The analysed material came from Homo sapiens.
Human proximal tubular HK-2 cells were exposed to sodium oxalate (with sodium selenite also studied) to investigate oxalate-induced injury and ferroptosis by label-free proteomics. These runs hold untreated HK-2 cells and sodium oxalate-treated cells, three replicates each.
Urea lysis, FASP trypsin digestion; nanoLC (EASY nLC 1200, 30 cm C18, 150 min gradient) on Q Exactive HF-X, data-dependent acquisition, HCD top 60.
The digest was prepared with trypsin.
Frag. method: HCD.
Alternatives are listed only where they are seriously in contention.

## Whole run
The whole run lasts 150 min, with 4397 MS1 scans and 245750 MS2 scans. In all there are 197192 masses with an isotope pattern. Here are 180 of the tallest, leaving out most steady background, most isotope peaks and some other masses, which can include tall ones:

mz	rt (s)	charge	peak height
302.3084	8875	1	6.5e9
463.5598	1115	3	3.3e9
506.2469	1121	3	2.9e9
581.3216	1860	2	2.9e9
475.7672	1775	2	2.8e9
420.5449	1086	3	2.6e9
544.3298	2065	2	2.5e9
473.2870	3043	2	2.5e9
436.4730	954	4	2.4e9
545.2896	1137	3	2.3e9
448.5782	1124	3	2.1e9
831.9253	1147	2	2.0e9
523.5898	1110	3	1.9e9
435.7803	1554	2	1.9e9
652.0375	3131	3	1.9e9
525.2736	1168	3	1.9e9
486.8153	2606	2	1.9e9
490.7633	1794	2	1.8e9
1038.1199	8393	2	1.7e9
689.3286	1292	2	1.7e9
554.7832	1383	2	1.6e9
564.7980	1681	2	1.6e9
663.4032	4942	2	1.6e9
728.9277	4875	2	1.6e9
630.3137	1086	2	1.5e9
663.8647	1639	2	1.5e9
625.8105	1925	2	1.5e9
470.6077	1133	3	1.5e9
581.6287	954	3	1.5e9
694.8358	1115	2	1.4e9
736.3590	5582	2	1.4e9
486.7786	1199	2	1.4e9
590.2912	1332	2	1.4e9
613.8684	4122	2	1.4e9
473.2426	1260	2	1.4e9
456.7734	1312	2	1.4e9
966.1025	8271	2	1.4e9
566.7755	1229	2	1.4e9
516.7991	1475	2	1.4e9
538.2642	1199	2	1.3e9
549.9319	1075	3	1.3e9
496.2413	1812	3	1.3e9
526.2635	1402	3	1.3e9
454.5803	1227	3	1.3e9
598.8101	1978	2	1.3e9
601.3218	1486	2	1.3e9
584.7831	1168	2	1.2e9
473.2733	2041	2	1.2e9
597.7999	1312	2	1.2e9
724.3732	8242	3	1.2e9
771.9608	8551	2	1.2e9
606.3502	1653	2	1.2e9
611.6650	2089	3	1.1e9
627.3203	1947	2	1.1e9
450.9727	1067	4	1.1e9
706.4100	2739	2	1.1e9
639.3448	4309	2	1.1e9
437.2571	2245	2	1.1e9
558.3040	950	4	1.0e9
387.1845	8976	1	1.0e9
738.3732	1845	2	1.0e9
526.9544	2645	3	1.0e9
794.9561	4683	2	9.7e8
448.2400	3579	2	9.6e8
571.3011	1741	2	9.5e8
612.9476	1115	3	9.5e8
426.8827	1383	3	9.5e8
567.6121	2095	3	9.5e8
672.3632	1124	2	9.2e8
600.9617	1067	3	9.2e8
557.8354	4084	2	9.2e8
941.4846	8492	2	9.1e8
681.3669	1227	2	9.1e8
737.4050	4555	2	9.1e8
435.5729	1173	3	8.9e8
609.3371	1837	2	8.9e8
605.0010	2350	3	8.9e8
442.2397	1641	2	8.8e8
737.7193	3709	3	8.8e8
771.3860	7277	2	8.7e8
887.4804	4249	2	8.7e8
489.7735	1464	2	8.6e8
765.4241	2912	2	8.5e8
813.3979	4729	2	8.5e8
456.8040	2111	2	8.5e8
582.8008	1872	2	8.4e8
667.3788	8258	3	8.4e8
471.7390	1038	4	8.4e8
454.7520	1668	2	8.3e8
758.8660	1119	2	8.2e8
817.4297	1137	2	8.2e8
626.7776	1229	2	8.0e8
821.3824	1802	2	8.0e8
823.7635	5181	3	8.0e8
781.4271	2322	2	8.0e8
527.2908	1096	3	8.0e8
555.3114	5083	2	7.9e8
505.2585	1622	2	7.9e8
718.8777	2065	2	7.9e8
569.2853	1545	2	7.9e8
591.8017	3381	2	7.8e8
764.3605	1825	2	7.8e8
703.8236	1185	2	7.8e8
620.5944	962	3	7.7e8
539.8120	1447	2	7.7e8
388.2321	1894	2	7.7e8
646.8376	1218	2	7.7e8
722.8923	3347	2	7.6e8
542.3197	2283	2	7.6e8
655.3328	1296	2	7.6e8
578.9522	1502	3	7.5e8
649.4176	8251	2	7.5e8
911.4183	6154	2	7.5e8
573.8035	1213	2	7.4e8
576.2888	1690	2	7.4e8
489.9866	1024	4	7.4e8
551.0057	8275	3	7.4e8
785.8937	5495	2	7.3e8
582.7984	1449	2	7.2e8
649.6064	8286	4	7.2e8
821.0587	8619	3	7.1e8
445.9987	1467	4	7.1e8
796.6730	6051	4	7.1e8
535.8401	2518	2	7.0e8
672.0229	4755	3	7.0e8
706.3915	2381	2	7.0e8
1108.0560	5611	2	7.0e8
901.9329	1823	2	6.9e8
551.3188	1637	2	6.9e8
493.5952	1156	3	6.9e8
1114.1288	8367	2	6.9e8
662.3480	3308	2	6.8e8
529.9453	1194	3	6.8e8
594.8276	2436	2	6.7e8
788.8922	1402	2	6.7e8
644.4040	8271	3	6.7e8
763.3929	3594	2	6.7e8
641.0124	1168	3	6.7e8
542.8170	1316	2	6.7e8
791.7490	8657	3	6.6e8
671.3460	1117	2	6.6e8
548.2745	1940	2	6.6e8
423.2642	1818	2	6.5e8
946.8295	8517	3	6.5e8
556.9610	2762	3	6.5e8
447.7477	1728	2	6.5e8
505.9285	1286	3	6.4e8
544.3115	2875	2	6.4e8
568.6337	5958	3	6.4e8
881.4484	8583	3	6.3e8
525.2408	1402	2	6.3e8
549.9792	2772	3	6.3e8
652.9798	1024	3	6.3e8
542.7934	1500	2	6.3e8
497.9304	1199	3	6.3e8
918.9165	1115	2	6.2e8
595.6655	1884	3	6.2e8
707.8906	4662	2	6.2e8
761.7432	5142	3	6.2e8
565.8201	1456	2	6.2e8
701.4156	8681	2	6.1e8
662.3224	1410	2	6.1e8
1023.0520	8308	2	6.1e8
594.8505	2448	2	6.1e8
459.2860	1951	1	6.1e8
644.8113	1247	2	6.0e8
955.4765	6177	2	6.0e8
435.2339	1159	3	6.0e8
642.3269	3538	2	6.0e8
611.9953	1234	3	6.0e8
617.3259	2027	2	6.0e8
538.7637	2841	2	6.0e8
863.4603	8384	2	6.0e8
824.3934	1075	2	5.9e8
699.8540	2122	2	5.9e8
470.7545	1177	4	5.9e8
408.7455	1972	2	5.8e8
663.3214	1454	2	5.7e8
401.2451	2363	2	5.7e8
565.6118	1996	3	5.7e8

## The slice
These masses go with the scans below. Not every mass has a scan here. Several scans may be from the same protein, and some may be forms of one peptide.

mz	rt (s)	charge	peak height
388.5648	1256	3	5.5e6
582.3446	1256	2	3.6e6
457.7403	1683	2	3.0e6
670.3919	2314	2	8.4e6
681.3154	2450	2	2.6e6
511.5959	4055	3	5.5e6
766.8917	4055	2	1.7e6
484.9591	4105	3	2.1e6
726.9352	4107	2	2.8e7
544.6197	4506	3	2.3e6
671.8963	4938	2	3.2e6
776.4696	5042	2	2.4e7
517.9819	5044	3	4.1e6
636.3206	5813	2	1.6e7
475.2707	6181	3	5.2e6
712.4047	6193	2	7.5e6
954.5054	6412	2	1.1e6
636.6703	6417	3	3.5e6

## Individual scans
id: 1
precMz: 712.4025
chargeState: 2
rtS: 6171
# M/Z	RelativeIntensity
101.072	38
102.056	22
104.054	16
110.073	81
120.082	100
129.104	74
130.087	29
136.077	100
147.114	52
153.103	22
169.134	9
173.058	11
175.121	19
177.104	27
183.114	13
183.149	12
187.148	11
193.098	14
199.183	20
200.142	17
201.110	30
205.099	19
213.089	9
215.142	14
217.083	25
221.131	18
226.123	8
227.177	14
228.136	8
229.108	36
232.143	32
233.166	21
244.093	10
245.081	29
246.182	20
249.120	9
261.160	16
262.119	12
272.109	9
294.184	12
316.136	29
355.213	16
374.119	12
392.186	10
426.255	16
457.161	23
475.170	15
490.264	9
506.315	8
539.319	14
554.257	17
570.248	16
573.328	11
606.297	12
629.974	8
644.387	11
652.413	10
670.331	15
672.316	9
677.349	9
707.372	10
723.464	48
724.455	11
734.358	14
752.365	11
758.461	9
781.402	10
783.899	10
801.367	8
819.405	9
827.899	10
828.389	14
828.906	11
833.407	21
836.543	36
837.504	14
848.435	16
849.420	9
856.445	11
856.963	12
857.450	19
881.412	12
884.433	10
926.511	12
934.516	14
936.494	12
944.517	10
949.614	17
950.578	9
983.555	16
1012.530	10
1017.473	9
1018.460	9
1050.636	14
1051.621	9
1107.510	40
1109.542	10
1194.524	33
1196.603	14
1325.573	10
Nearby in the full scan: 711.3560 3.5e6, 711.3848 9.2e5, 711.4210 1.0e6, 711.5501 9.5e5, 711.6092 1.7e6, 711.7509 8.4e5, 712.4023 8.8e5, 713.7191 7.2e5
Identified fragments:
mz,ion
147.114,y1
355.213,y3
426.255,y4
652.413,y6
723.464,y7
836.543,y8
949.614,y9
245.081,b2
374.119,b3
475.170,b4
129.104,y1-H2O
130.087,y1-NH3
200.142,y2-H2O
457.161,b4-H2O
570.248,b5-H2O
217.083,a2
102.056,E immonium
110.073,H immonium
Likeliest peptide: DEETLIALLAHAK
Match probability: 0.99
Other contenders: nothing close
Source protein: Peptidyl-tRNA hydrolase 2, mitochondrial (PTRH2, Q9Y3E5)

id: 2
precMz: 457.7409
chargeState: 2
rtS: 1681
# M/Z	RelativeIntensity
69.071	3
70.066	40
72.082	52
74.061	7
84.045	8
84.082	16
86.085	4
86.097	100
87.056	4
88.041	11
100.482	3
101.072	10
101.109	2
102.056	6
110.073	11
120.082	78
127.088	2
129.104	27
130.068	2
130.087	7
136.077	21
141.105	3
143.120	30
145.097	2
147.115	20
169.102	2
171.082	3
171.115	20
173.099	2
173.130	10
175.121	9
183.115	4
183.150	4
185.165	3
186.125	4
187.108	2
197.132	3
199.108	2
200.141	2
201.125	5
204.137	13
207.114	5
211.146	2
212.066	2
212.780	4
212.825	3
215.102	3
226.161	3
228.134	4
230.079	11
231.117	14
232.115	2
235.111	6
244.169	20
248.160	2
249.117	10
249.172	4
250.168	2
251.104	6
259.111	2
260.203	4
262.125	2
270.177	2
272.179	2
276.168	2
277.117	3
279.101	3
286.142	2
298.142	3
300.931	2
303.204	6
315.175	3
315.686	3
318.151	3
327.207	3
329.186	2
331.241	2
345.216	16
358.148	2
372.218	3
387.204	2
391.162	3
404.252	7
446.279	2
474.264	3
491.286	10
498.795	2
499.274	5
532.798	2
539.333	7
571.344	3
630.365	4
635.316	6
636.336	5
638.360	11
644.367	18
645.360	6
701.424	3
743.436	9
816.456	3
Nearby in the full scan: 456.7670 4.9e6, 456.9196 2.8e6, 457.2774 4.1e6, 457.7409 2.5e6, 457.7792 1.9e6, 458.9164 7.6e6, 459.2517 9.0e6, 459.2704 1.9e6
Identified fragments:
mz,ion
147.115,y1
204.137,y2
303.204,y3
404.252,y4
491.286,y5
638.360,y6
277.117,b2
129.104,y1-H2O
130.087,y1-NH3
186.125,y2-H2O
187.108,y2-NH3
474.264,y5-NH3
259.111,b2-H2O
102.056,a1
72.082,V immonium
74.061,T immonium
84.045,E-H2O immonium
84.082,K-NH3 immonium
101.109,K immonium
120.082,F immonium
Likeliest peptide: EFFSTVGK
Match probability: 0.90
Other contenders: nothing close
Source protein: RNA-binding protein 39 (RBM39, Q14498)

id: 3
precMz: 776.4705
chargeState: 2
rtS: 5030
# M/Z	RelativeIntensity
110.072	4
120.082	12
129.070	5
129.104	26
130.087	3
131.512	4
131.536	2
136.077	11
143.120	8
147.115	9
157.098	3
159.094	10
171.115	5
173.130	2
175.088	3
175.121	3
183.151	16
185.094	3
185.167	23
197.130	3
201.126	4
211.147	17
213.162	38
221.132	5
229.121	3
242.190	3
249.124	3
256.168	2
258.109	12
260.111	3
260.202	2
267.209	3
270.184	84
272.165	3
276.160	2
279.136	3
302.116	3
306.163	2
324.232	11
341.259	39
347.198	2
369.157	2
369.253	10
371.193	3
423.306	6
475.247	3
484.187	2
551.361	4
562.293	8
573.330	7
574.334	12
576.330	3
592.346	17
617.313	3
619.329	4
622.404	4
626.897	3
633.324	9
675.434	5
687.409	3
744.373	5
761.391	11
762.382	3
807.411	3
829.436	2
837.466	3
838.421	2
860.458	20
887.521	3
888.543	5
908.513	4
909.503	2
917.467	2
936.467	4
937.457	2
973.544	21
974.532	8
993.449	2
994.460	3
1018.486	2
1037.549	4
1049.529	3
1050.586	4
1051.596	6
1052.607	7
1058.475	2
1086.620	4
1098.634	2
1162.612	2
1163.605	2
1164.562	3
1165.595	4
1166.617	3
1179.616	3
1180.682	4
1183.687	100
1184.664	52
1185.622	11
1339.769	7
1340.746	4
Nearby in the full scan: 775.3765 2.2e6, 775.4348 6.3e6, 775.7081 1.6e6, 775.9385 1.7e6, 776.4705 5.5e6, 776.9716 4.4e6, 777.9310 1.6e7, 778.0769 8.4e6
Identified fragments:
mz,ion
147.115,y1
276.160,y2
347.198,y3
475.247,y4
562.293,y5
633.324,y6
761.391,y7
860.458,y8
973.544,y9
1086.620,y10
1183.687,y11
592.346,y11++
1339.769,y13
213.162,b2
270.184,b3
369.253,b4
129.104,y1-H2O
130.087,y1-NH3
744.373,y7-NH3
185.167,a2
242.190,a3
341.259,a4
143.120,internal-LG-CO
157.098,internal-GV
171.115,internal-LG
183.151,internal-PI-CO
197.130,internal-VP
211.147,internal-PI
324.232,internal-PII
551.361,internal-PIIVQ
622.404,internal-PIIVQA
Likeliest peptide: VLGVPIIVQASQAEK
Match probability: 0.99
Other contenders: nothing close
Source protein: RNA-binding protein 39 (RBM39, Q14498)

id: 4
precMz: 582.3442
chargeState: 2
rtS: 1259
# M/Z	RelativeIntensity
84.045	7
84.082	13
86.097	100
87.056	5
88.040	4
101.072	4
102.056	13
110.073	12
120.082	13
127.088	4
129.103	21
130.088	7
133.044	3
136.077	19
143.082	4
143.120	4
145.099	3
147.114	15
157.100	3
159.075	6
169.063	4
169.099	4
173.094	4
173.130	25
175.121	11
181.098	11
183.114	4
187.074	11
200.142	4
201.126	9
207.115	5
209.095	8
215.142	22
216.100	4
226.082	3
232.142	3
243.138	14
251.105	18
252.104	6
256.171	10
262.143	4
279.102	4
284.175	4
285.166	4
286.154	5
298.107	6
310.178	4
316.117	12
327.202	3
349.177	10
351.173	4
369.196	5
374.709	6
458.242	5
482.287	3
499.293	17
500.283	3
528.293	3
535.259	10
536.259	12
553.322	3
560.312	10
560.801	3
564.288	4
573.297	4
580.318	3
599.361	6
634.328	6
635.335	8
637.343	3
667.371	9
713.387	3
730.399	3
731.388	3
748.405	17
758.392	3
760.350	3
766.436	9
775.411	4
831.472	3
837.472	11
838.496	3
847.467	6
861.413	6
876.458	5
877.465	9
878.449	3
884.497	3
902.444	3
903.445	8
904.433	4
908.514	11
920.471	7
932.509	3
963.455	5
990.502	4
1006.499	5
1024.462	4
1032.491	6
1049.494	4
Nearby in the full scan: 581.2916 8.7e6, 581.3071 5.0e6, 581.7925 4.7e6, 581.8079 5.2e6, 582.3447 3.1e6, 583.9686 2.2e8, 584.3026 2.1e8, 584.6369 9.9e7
Identified fragments:
mz,ion
175.121,y1
232.142,y2
369.196,y3
482.287,y4
553.322,y5
667.371,y6
766.436,y7
837.472,y8
908.514,y9
143.082,b2
256.171,b3
327.202,b4
86.097,L/I immonium
87.056,N immonium
110.073,H immonium
Likeliest peptide: AAIAAVNALHGR
Match probability: 0.99
Other contenders: nothing close
Source protein: RNA-binding protein 39 (RBM39, Q14498)

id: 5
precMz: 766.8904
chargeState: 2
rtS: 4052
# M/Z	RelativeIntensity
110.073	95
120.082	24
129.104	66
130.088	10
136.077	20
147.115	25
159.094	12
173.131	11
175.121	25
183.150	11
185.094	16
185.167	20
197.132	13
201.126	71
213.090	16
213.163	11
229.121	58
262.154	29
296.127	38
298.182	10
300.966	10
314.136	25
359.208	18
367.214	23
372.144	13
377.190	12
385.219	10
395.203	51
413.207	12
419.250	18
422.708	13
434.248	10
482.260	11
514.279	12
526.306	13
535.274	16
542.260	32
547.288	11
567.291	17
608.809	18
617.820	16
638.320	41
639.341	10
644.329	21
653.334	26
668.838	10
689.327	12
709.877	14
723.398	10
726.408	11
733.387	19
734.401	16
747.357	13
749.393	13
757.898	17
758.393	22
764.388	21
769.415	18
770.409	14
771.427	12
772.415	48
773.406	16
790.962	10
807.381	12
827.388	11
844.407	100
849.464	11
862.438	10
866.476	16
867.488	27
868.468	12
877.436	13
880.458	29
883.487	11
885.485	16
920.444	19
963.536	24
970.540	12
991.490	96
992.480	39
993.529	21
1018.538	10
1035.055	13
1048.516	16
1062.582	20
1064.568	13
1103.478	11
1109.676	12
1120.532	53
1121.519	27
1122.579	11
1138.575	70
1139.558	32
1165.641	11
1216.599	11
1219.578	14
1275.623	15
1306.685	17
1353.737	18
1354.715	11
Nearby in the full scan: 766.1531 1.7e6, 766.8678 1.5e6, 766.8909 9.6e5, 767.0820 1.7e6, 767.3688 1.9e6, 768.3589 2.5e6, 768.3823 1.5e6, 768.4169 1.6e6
Identified fragments:
mz,ion
175.121,y1
419.250,y3
877.436,y7
991.490,y8
1138.575,y9
1275.623,y10
638.320,y10++
395.203,b4
769.415,b7
1120.532,y9-H2O
1121.519,y9-NH3
377.190,b4-H2O
367.214,a4
110.073,H immonium
120.082,F immonium
Likeliest peptide: GSLHFNITEDMLR
Match probability: 0.99
Other contenders: nothing close
Source protein: RNA-binding protein 39 (RBM39, Q14498) (or a close relative)

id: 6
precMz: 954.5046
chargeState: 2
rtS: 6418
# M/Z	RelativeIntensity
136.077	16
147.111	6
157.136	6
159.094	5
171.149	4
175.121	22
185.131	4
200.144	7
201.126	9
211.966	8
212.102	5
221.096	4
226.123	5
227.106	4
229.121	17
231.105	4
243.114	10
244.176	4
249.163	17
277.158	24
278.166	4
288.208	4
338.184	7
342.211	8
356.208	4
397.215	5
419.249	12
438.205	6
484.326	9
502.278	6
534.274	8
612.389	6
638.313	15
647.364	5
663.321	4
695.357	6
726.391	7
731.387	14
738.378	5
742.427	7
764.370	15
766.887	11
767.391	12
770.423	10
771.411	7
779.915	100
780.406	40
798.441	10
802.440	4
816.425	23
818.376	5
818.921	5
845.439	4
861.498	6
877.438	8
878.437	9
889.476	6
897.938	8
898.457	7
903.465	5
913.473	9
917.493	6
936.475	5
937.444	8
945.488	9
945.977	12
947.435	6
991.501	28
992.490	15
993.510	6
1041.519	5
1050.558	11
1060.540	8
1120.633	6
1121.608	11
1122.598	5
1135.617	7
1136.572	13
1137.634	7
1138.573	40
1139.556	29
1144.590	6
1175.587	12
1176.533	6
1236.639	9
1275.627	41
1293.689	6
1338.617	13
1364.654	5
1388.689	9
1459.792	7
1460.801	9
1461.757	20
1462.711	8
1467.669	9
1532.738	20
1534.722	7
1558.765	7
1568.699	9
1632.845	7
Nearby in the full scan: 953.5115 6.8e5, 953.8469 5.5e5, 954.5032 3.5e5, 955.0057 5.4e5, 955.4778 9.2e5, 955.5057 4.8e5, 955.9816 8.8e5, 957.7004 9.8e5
Relative to scan 5, this peptide measures about 375.23 Da heavier. Recurring here: that scan's y1, y3, y7, y8, y9, y10 and y10++. Moved by the same mass: that scan's b4 to 770.423 (b7 here).
Identified fragments:
mz,ion
175.121,y1
288.208,y2
419.249,y3
534.274,y4
663.321,y5
764.370,y6
877.438,y7
991.501,y8
1138.573,y9
1275.627,y10
638.313,y10++
1388.689,y11
738.378,y12++
766.887,y13++
816.425,y14++
277.158,b2
770.423,b7
917.493,b8
502.278,b5-H2O
249.163,a2
945.488,prec-H2O++
945.977,prec-NH3++
338.184,internal-SLH
136.077,Y immonium
767.391,y13++ isotope
878.437,y7 isotope
Likeliest peptide: LYVGSLHFNITEDMLR
Match probability: 0.99
Other contenders: nothing close
Source protein: RNA-binding protein 39 (RBM39, Q14498) (or a close relative)

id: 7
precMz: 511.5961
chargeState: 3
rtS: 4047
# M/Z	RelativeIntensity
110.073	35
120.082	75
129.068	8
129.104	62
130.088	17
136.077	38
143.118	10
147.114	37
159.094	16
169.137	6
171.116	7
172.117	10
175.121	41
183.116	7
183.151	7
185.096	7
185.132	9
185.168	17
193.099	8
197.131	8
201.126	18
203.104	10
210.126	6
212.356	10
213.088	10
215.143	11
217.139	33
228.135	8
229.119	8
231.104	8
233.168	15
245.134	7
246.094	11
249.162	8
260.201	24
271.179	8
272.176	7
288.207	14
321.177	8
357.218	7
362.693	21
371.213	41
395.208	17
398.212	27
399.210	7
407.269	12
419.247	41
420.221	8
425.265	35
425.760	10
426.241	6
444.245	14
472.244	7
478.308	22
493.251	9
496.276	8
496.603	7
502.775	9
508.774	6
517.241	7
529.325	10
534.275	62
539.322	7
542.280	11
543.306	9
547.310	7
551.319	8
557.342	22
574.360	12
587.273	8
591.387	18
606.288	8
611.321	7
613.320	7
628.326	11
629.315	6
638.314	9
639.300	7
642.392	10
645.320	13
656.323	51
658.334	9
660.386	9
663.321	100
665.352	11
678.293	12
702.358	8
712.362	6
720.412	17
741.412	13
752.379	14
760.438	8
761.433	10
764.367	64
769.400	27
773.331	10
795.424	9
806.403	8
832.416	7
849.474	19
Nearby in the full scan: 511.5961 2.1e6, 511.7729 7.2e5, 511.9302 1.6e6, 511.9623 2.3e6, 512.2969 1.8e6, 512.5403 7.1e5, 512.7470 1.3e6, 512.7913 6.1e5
The same neutral mass as scan 5, at another charge and at about the same time. Shared peaks include scan 5's b4, b7, y1, y3 and y10++.
Identified fragments:
mz,ion
175.121,y1
288.207,y2
419.247,y3
210.126,y3++
534.275,y4
663.321,y5
764.367,y6
638.314,y10++
395.208,b4
542.280,b5
656.323,b6
769.400,b7
271.179,y2-NH3
517.241,y4-NH3
629.315,y10-H2O++
639.300,b6-NH3
752.379,b7-NH3
628.326,a6
741.412,a7
110.073,H immonium
120.082,F immonium
Likeliest peptide: GSLHFNITEDMLR
Match probability: 0.99
Other contenders: nothing close
Source protein: RNA-binding protein 39 (RBM39, Q14498) (or a close relative)

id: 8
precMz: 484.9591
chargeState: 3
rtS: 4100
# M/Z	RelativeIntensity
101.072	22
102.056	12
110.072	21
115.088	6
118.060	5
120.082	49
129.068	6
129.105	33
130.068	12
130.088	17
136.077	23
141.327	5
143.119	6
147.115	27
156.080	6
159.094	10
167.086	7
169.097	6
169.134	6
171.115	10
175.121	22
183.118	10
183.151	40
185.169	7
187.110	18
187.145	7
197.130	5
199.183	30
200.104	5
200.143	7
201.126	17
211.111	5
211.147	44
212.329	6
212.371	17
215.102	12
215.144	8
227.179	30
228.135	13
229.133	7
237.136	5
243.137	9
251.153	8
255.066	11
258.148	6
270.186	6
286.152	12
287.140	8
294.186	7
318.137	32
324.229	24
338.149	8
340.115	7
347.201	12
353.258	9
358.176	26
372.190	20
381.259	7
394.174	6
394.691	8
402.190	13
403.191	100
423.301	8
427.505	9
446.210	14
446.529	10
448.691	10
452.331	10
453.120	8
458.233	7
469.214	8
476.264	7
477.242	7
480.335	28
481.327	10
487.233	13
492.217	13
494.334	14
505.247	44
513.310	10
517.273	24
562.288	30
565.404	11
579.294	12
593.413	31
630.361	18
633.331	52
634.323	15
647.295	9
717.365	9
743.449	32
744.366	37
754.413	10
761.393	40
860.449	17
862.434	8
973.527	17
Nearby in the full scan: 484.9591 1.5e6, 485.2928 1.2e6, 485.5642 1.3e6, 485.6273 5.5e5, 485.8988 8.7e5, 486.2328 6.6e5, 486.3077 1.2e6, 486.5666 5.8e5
Relative to scan 3, the neutral mass is about 99.07 Da lighter. The peaks in common include scan 3's y1, y3, y5, y6, y7, y8 and y9. Moved by the same mass: scan 3's b3 to 171.115 (b2 here), b4 to 270.186 (b3 here).
Identified fragments:
mz,ion
147.115,y1
347.201,y3
562.288,y5
633.331,y6
761.393,y7
860.449,y8
973.527,y9
171.115,b2
270.186,b3
593.413,b6
129.105,y1-H2O
130.088,y1-NH3
258.148,y2-H2O
130.068,y2-NH3++
458.233,y4-NH3
744.366,y7-NH3
372.190,y7-H2O++
143.119,a2
287.140,internal-QAS
358.176,internal-ASQA
423.301,internal-VPII
101.072,Q immonium
102.056,E immonium
Likeliest peptide: LGVPIIVQASQAEK
Match probability: 0.99
Other contenders: nothing close
Source protein: RNA-binding protein 39 (RBM39, Q14498) (or a close relative)

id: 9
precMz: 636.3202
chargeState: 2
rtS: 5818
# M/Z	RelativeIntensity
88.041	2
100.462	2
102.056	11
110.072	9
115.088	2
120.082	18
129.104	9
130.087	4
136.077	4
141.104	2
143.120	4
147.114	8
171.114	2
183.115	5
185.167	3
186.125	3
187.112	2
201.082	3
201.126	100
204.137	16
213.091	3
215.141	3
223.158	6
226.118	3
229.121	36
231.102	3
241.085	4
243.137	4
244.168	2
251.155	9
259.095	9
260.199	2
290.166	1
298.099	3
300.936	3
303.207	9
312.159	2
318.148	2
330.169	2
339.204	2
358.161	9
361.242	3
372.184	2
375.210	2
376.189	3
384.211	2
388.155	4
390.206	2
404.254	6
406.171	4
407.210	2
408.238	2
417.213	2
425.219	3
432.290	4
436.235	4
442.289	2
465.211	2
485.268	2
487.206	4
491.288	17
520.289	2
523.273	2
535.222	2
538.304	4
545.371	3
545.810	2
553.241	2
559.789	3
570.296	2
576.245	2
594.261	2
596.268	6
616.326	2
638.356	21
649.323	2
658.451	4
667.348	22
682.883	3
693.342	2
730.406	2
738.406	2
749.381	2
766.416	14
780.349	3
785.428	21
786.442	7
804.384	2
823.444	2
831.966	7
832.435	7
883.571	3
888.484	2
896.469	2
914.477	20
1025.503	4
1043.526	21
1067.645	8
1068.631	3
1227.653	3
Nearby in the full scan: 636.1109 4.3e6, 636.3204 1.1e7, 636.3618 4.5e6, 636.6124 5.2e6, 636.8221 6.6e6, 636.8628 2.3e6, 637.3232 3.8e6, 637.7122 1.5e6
Relative to scan 2, the neutral mass is about 357.16 Da heavier. Shared peaks include that scan's y1, y2, y3, y4, y5 and y6.
Identified fragments:
mz,ion
147.114,y1
204.137,y2
303.207,y3
404.254,y4
491.288,y5
638.356,y6
785.428,y7
914.477,y8
1043.526,y9
229.121,b2
358.161,b3
487.206,b4
129.104,y1-H2O
130.087,y1-NH3
186.125,y2-H2O
187.112,y2-NH3
384.211,y7-H2O++
896.469,y8-H2O
1025.503,y9-H2O
570.296,y10-NH3++
88.041,a1
201.126,a2
330.169,a3
215.141,internal-LE-CO
231.102,internal-EE-CO
241.085,internal-EE-H2O
243.137,internal-LE
259.095,internal-EE
372.184,internal-LEE
102.056,E immonium
120.082,F immonium
Likeliest peptide: DLEEFFSTVGK
Match probability: 0.99
Other contenders: nothing close
Source protein: RNA-binding protein 39 (RBM39, Q14498)

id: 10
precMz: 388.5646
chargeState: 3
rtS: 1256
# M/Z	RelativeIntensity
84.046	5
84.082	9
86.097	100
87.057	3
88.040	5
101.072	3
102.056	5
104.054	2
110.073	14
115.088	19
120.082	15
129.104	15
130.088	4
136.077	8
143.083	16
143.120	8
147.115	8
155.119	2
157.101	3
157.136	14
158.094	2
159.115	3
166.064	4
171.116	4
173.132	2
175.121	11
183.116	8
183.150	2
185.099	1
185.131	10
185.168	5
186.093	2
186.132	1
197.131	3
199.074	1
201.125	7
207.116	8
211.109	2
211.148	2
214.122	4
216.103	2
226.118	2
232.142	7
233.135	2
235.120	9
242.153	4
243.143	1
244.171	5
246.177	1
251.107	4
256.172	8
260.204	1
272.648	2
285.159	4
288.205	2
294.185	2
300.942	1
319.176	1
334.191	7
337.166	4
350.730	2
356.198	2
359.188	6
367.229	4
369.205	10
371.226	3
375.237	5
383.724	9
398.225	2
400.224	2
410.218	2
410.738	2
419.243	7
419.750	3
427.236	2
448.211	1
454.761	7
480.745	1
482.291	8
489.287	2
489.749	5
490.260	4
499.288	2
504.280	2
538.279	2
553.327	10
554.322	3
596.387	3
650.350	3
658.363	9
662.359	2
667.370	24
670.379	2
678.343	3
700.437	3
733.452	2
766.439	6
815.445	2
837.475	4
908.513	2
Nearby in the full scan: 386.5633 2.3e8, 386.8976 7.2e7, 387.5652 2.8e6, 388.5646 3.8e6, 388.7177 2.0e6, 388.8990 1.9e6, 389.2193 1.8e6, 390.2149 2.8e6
Same neutral mass as scan 4, at another charge and at about the same time. Shared peaks include that scan's y2, y3, y4, y5, y6, y7, y8 and y9.
Identified fragments:
mz,ion
175.121,y1
232.142,y2
369.205,y3
482.291,y4
553.327,y5
667.370,y6
334.191,y6++
766.439,y7
383.724,y7++
837.475,y8
419.243,y8++
908.513,y9
454.761,y9++
143.083,b2
256.172,b3
158.094,y1-NH3
233.135,y4-NH3++
650.350,y6-NH3
115.088,a2
143.120,internal-AV-CO
157.136,internal-AI-CO
171.116,internal-AV
185.131,internal-AI
214.122,internal-VN
242.153,internal-AAV
285.159,internal-AVN
356.198,internal-AAVN
86.097,L/I immonium
87.057,N immonium
110.073,H immonium
Likeliest peptide: AAIAAVNALHGR
Match probability: 0.99
Other contenders: nothing close
Source protein: RNA-binding protein 39 (RBM39, Q14498)

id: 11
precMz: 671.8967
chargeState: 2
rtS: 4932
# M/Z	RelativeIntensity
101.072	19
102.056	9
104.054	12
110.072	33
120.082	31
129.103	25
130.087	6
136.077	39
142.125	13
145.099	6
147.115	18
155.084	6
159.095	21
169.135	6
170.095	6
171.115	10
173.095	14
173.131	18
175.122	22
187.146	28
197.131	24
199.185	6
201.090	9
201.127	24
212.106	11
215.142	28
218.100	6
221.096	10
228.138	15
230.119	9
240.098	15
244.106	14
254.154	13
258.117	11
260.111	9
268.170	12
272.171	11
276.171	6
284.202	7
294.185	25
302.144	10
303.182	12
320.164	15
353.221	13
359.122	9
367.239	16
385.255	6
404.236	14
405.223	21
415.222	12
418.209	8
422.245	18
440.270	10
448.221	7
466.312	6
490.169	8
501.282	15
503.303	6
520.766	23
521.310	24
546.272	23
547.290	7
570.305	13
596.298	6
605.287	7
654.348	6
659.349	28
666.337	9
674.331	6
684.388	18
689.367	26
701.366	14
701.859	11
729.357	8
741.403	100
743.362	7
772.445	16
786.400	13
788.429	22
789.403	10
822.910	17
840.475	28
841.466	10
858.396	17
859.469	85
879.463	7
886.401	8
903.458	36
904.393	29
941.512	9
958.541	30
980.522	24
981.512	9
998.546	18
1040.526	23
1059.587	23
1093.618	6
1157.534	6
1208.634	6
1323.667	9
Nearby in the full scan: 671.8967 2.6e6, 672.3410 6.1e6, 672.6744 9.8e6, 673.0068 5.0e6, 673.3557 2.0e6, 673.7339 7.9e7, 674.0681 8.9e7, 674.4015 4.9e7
Identified fragments:
mz,ion
175.122,y1
303.182,y3
418.209,y4
546.272,y5
659.349,y6
772.445,y7
859.469,y8
958.541,y9
1059.587,y10
171.115,b2
284.202,b3
385.255,b4
841.466,y8-H2O
941.512,y9-NH3
367.239,b4-H2O
466.312,b5-H2O
1093.618,b11-H2O
101.072,Q immonium
Likeliest peptide: LGLTVSLIQDAGR
Match probability: 0.99
Other contenders: nothing close
Source protein: Peptidyl-tRNA hydrolase 2, mitochondrial (PTRH2, Q9Y3E5)

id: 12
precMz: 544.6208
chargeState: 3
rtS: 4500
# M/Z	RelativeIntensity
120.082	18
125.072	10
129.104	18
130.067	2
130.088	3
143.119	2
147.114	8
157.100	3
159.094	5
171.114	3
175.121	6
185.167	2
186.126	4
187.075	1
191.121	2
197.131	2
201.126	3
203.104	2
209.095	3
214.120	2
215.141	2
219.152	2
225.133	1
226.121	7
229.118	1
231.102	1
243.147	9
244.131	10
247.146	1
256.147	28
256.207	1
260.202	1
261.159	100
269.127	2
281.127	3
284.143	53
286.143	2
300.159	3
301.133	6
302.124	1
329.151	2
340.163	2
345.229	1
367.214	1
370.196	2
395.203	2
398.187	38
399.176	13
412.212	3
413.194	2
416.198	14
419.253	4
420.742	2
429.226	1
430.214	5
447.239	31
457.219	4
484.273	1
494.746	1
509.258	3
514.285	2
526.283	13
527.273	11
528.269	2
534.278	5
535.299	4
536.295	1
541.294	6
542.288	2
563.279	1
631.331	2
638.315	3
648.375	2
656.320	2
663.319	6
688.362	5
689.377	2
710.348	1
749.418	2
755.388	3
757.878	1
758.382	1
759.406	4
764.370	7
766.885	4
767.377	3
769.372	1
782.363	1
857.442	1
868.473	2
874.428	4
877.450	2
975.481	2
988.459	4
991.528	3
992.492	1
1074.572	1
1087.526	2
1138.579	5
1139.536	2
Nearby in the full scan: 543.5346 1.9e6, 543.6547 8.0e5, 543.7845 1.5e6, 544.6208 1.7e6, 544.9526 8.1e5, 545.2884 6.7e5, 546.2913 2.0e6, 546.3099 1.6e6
Relative to scan 7, the neutral mass is about 99.07 Da heavier. Recurring here: scan 7's y1, y3, y4, y5, y6 and y10++. Shifted by that mass: that scan's b6 to 755.388 (b7 here), b7 to 868.473 (b8 here).
Identified fragments:
mz,ion
175.121,y1
419.253,y3
534.278,y4
663.319,y5
764.370,y6
877.450,y7
1138.579,y9
638.315,y10++
766.885,y13++
157.100,b2
244.131,b3
755.388,b7
868.473,b8
757.878,y13-H2O++
758.382,y13-NH3++
226.121,b3-H2O
129.104,a2
120.082,F immonium
Likeliest peptide: VGSLHFNITEDMLR
Match probability: 0.95
Other contenders: nothing close
Source protein: RNA-binding protein 39 (RBM39, Q14498) (or a close relative)

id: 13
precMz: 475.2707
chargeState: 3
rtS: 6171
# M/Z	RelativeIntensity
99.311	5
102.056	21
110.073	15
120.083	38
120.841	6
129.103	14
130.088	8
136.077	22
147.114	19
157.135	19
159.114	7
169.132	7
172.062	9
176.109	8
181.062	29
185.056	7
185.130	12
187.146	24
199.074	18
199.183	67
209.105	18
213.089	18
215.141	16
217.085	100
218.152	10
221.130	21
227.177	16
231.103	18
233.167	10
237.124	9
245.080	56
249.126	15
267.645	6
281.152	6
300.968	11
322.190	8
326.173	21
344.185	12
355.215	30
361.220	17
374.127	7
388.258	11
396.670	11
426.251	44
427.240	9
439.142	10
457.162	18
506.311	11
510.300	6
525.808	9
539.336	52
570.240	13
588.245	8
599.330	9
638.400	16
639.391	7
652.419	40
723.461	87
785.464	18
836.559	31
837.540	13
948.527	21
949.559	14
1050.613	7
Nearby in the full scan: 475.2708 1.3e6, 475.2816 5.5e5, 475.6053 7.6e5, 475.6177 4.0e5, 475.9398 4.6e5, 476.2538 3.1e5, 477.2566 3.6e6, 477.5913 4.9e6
Same neutral mass as scan 1, at another charge and at about the same time. The peaks in common include scan 1's b2, b3, y1, y3, y4, y6, y7 and y8.
Identified fragments:
mz,ion
147.114,y1
218.152,y2
355.215,y3
426.251,y4
539.336,y5
652.419,y6
723.461,y7
836.559,y8
245.080,b2
374.127,b3
588.245,b5
129.103,y1-H2O
130.088,y1-NH3
457.162,b4-H2O
570.240,b5-H2O
217.085,a2
157.135,internal-IA-CO
185.130,internal-IA
187.146,internal-TL-CO
199.183,internal-LI-CO
209.105,internal-AH
215.141,internal-TL
227.177,internal-LI
322.190,internal-LAH
326.173,internal-ETL-H2O
344.185,internal-ETL
102.056,E immonium
110.073,H immonium
Likeliest peptide: DEETLIALLAHAK
Match probability: 0.99
Other contenders: nothing close
Source protein: Peptidyl-tRNA hydrolase 2, mitochondrial (PTRH2, Q9Y3E5)

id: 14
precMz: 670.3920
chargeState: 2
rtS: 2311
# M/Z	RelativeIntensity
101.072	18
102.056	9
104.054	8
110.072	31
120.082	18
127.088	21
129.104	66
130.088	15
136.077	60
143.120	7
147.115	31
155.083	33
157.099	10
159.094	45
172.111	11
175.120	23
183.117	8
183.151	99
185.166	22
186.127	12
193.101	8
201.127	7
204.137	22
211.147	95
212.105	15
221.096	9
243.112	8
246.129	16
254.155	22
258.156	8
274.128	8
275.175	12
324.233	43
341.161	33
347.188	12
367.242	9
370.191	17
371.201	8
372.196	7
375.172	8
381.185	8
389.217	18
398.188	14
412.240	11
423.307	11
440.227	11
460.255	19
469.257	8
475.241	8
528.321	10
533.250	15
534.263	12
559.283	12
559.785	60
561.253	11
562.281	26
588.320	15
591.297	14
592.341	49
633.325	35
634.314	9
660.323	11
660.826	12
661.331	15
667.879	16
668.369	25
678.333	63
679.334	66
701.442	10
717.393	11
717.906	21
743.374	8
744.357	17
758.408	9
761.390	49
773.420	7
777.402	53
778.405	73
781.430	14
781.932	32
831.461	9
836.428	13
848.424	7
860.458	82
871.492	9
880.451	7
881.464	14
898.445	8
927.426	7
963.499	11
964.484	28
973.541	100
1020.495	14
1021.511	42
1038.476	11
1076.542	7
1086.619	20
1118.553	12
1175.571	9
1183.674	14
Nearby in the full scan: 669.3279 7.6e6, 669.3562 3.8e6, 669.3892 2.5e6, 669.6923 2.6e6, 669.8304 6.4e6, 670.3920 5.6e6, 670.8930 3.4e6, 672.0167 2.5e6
Against scan 8, the neutral mass is about 113.09 Da lighter. Recurring here: scan 8's y1, y5, y6, y7, y8 and y9. Moved by the same mass: scan 8's b3 to 157.099 (b2 here).
Identified fragments:
mz,ion
147.115,y1
347.188,y3
562.281,y5
633.325,y6
761.390,y7
860.458,y8
973.541,y9
1086.619,y10
1183.674,y11
592.341,y11++
157.099,b2
254.155,b3
367.242,b4
130.088,y1-NH3
743.374,y7-H2O
744.357,y7-NH3
372.196,y7-H2O++
129.104,a2
324.233,internal-PII
101.072,Q immonium
102.056,E immonium
Likeliest peptide: GVPIIVQASQAEK
Match probability: 0.99
Other contenders: nothing close
Source protein: RNA-binding protein 39 (RBM39, Q14498) (or a close relative)

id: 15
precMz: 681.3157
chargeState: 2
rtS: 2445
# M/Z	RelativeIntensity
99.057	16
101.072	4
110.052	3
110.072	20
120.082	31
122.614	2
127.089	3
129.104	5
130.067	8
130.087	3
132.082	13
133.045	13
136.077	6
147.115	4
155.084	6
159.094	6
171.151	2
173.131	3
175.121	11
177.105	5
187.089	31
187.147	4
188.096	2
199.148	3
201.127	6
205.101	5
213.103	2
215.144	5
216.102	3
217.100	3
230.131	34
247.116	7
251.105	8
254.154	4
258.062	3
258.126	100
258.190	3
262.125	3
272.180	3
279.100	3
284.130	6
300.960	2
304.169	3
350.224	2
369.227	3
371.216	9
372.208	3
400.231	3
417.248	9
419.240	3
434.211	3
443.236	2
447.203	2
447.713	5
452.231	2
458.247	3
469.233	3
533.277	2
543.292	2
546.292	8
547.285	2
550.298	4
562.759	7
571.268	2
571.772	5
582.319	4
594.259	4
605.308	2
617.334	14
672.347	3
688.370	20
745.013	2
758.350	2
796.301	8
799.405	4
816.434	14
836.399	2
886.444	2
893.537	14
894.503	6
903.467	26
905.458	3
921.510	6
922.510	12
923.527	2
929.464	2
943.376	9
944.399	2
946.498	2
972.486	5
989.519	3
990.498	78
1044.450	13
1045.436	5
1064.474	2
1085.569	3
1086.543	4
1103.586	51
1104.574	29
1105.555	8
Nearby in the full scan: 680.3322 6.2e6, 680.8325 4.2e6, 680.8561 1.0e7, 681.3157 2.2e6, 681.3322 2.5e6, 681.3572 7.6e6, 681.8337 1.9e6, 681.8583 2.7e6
Identified fragments:
mz,ion
147.115,y1
594.259,y5
796.301,y7
943.376,y8
1044.450,y9
205.101,b2
419.240,b4
129.104,y1-H2O
130.087,y1-NH3
201.127,y2-NH3
187.089,b2-H2O
177.105,a2
120.082,F immonium
133.045,C(cam) immonium
Likeliest peptide: GFITFSDSEC(cam)AK
Match probability: 0.65
Other contenders: nothing close
Source protein: RNA-binding protein 39 (RBM39, Q14498), if the peptide is right

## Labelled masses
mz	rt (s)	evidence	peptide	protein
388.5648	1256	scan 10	AAIAAVNALHGR	RBM39
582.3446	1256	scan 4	AAIAAVNALHGR	RBM39
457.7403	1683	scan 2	EFFSTVGK	RBM39
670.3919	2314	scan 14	GVPIIVQASQAEK	RBM39 (or a close relative)
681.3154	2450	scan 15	GFITFSDSEC(cam)AK (uncertain)	RBM39, if the peptide is right
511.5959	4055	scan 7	GSLHFNITEDMLR	RBM39 (or a close relative)
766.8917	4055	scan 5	GSLHFNITEDMLR	RBM39 (or a close relative)
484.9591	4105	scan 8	LGVPIIVQASQAEK	RBM39 (or a close relative)
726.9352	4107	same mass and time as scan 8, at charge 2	LGVPIIVQASQAEK	RBM39 (or a close relative)
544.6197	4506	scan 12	VGSLHFNITEDMLR	RBM39 (or a close relative)
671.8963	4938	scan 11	LGLTVSLIQDAGR	PTRH2
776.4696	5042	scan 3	VLGVPIIVQASQAEK	RBM39
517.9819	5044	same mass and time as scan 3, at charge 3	VLGVPIIVQASQAEK	RBM39
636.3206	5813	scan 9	DLEEFFSTVGK	RBM39
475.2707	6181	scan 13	DEETLIALLAHAK	PTRH2
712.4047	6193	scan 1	DEETLIALLAHAK	PTRH2
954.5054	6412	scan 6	LYVGSLHFNITEDMLR	RBM39 (or a close relative)
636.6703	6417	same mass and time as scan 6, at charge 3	LYVGSLHFNITEDMLR	RBM39 (or a close relative)

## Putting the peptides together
- Scans 1, 11 and 13: 2 peptides of Peptidyl-tRNA hydrolase 2, mitochondrial (PTRH2, Q9Y3E5). These scans cover residues 122-134 and 136-148 of its 179 residues.
- Scans 2, 3, 4, 5, 6, 7, 8, 9, 10, 12 and 14: 9 peptides of RNA-binding protein 39 (RBM39, Q14498). These scans cover residues 168-178, 218-232, 252-267 and 483-494 of its 530 residues. 5 of the peptides could also come from a close relative. Scan 15 may belong here too.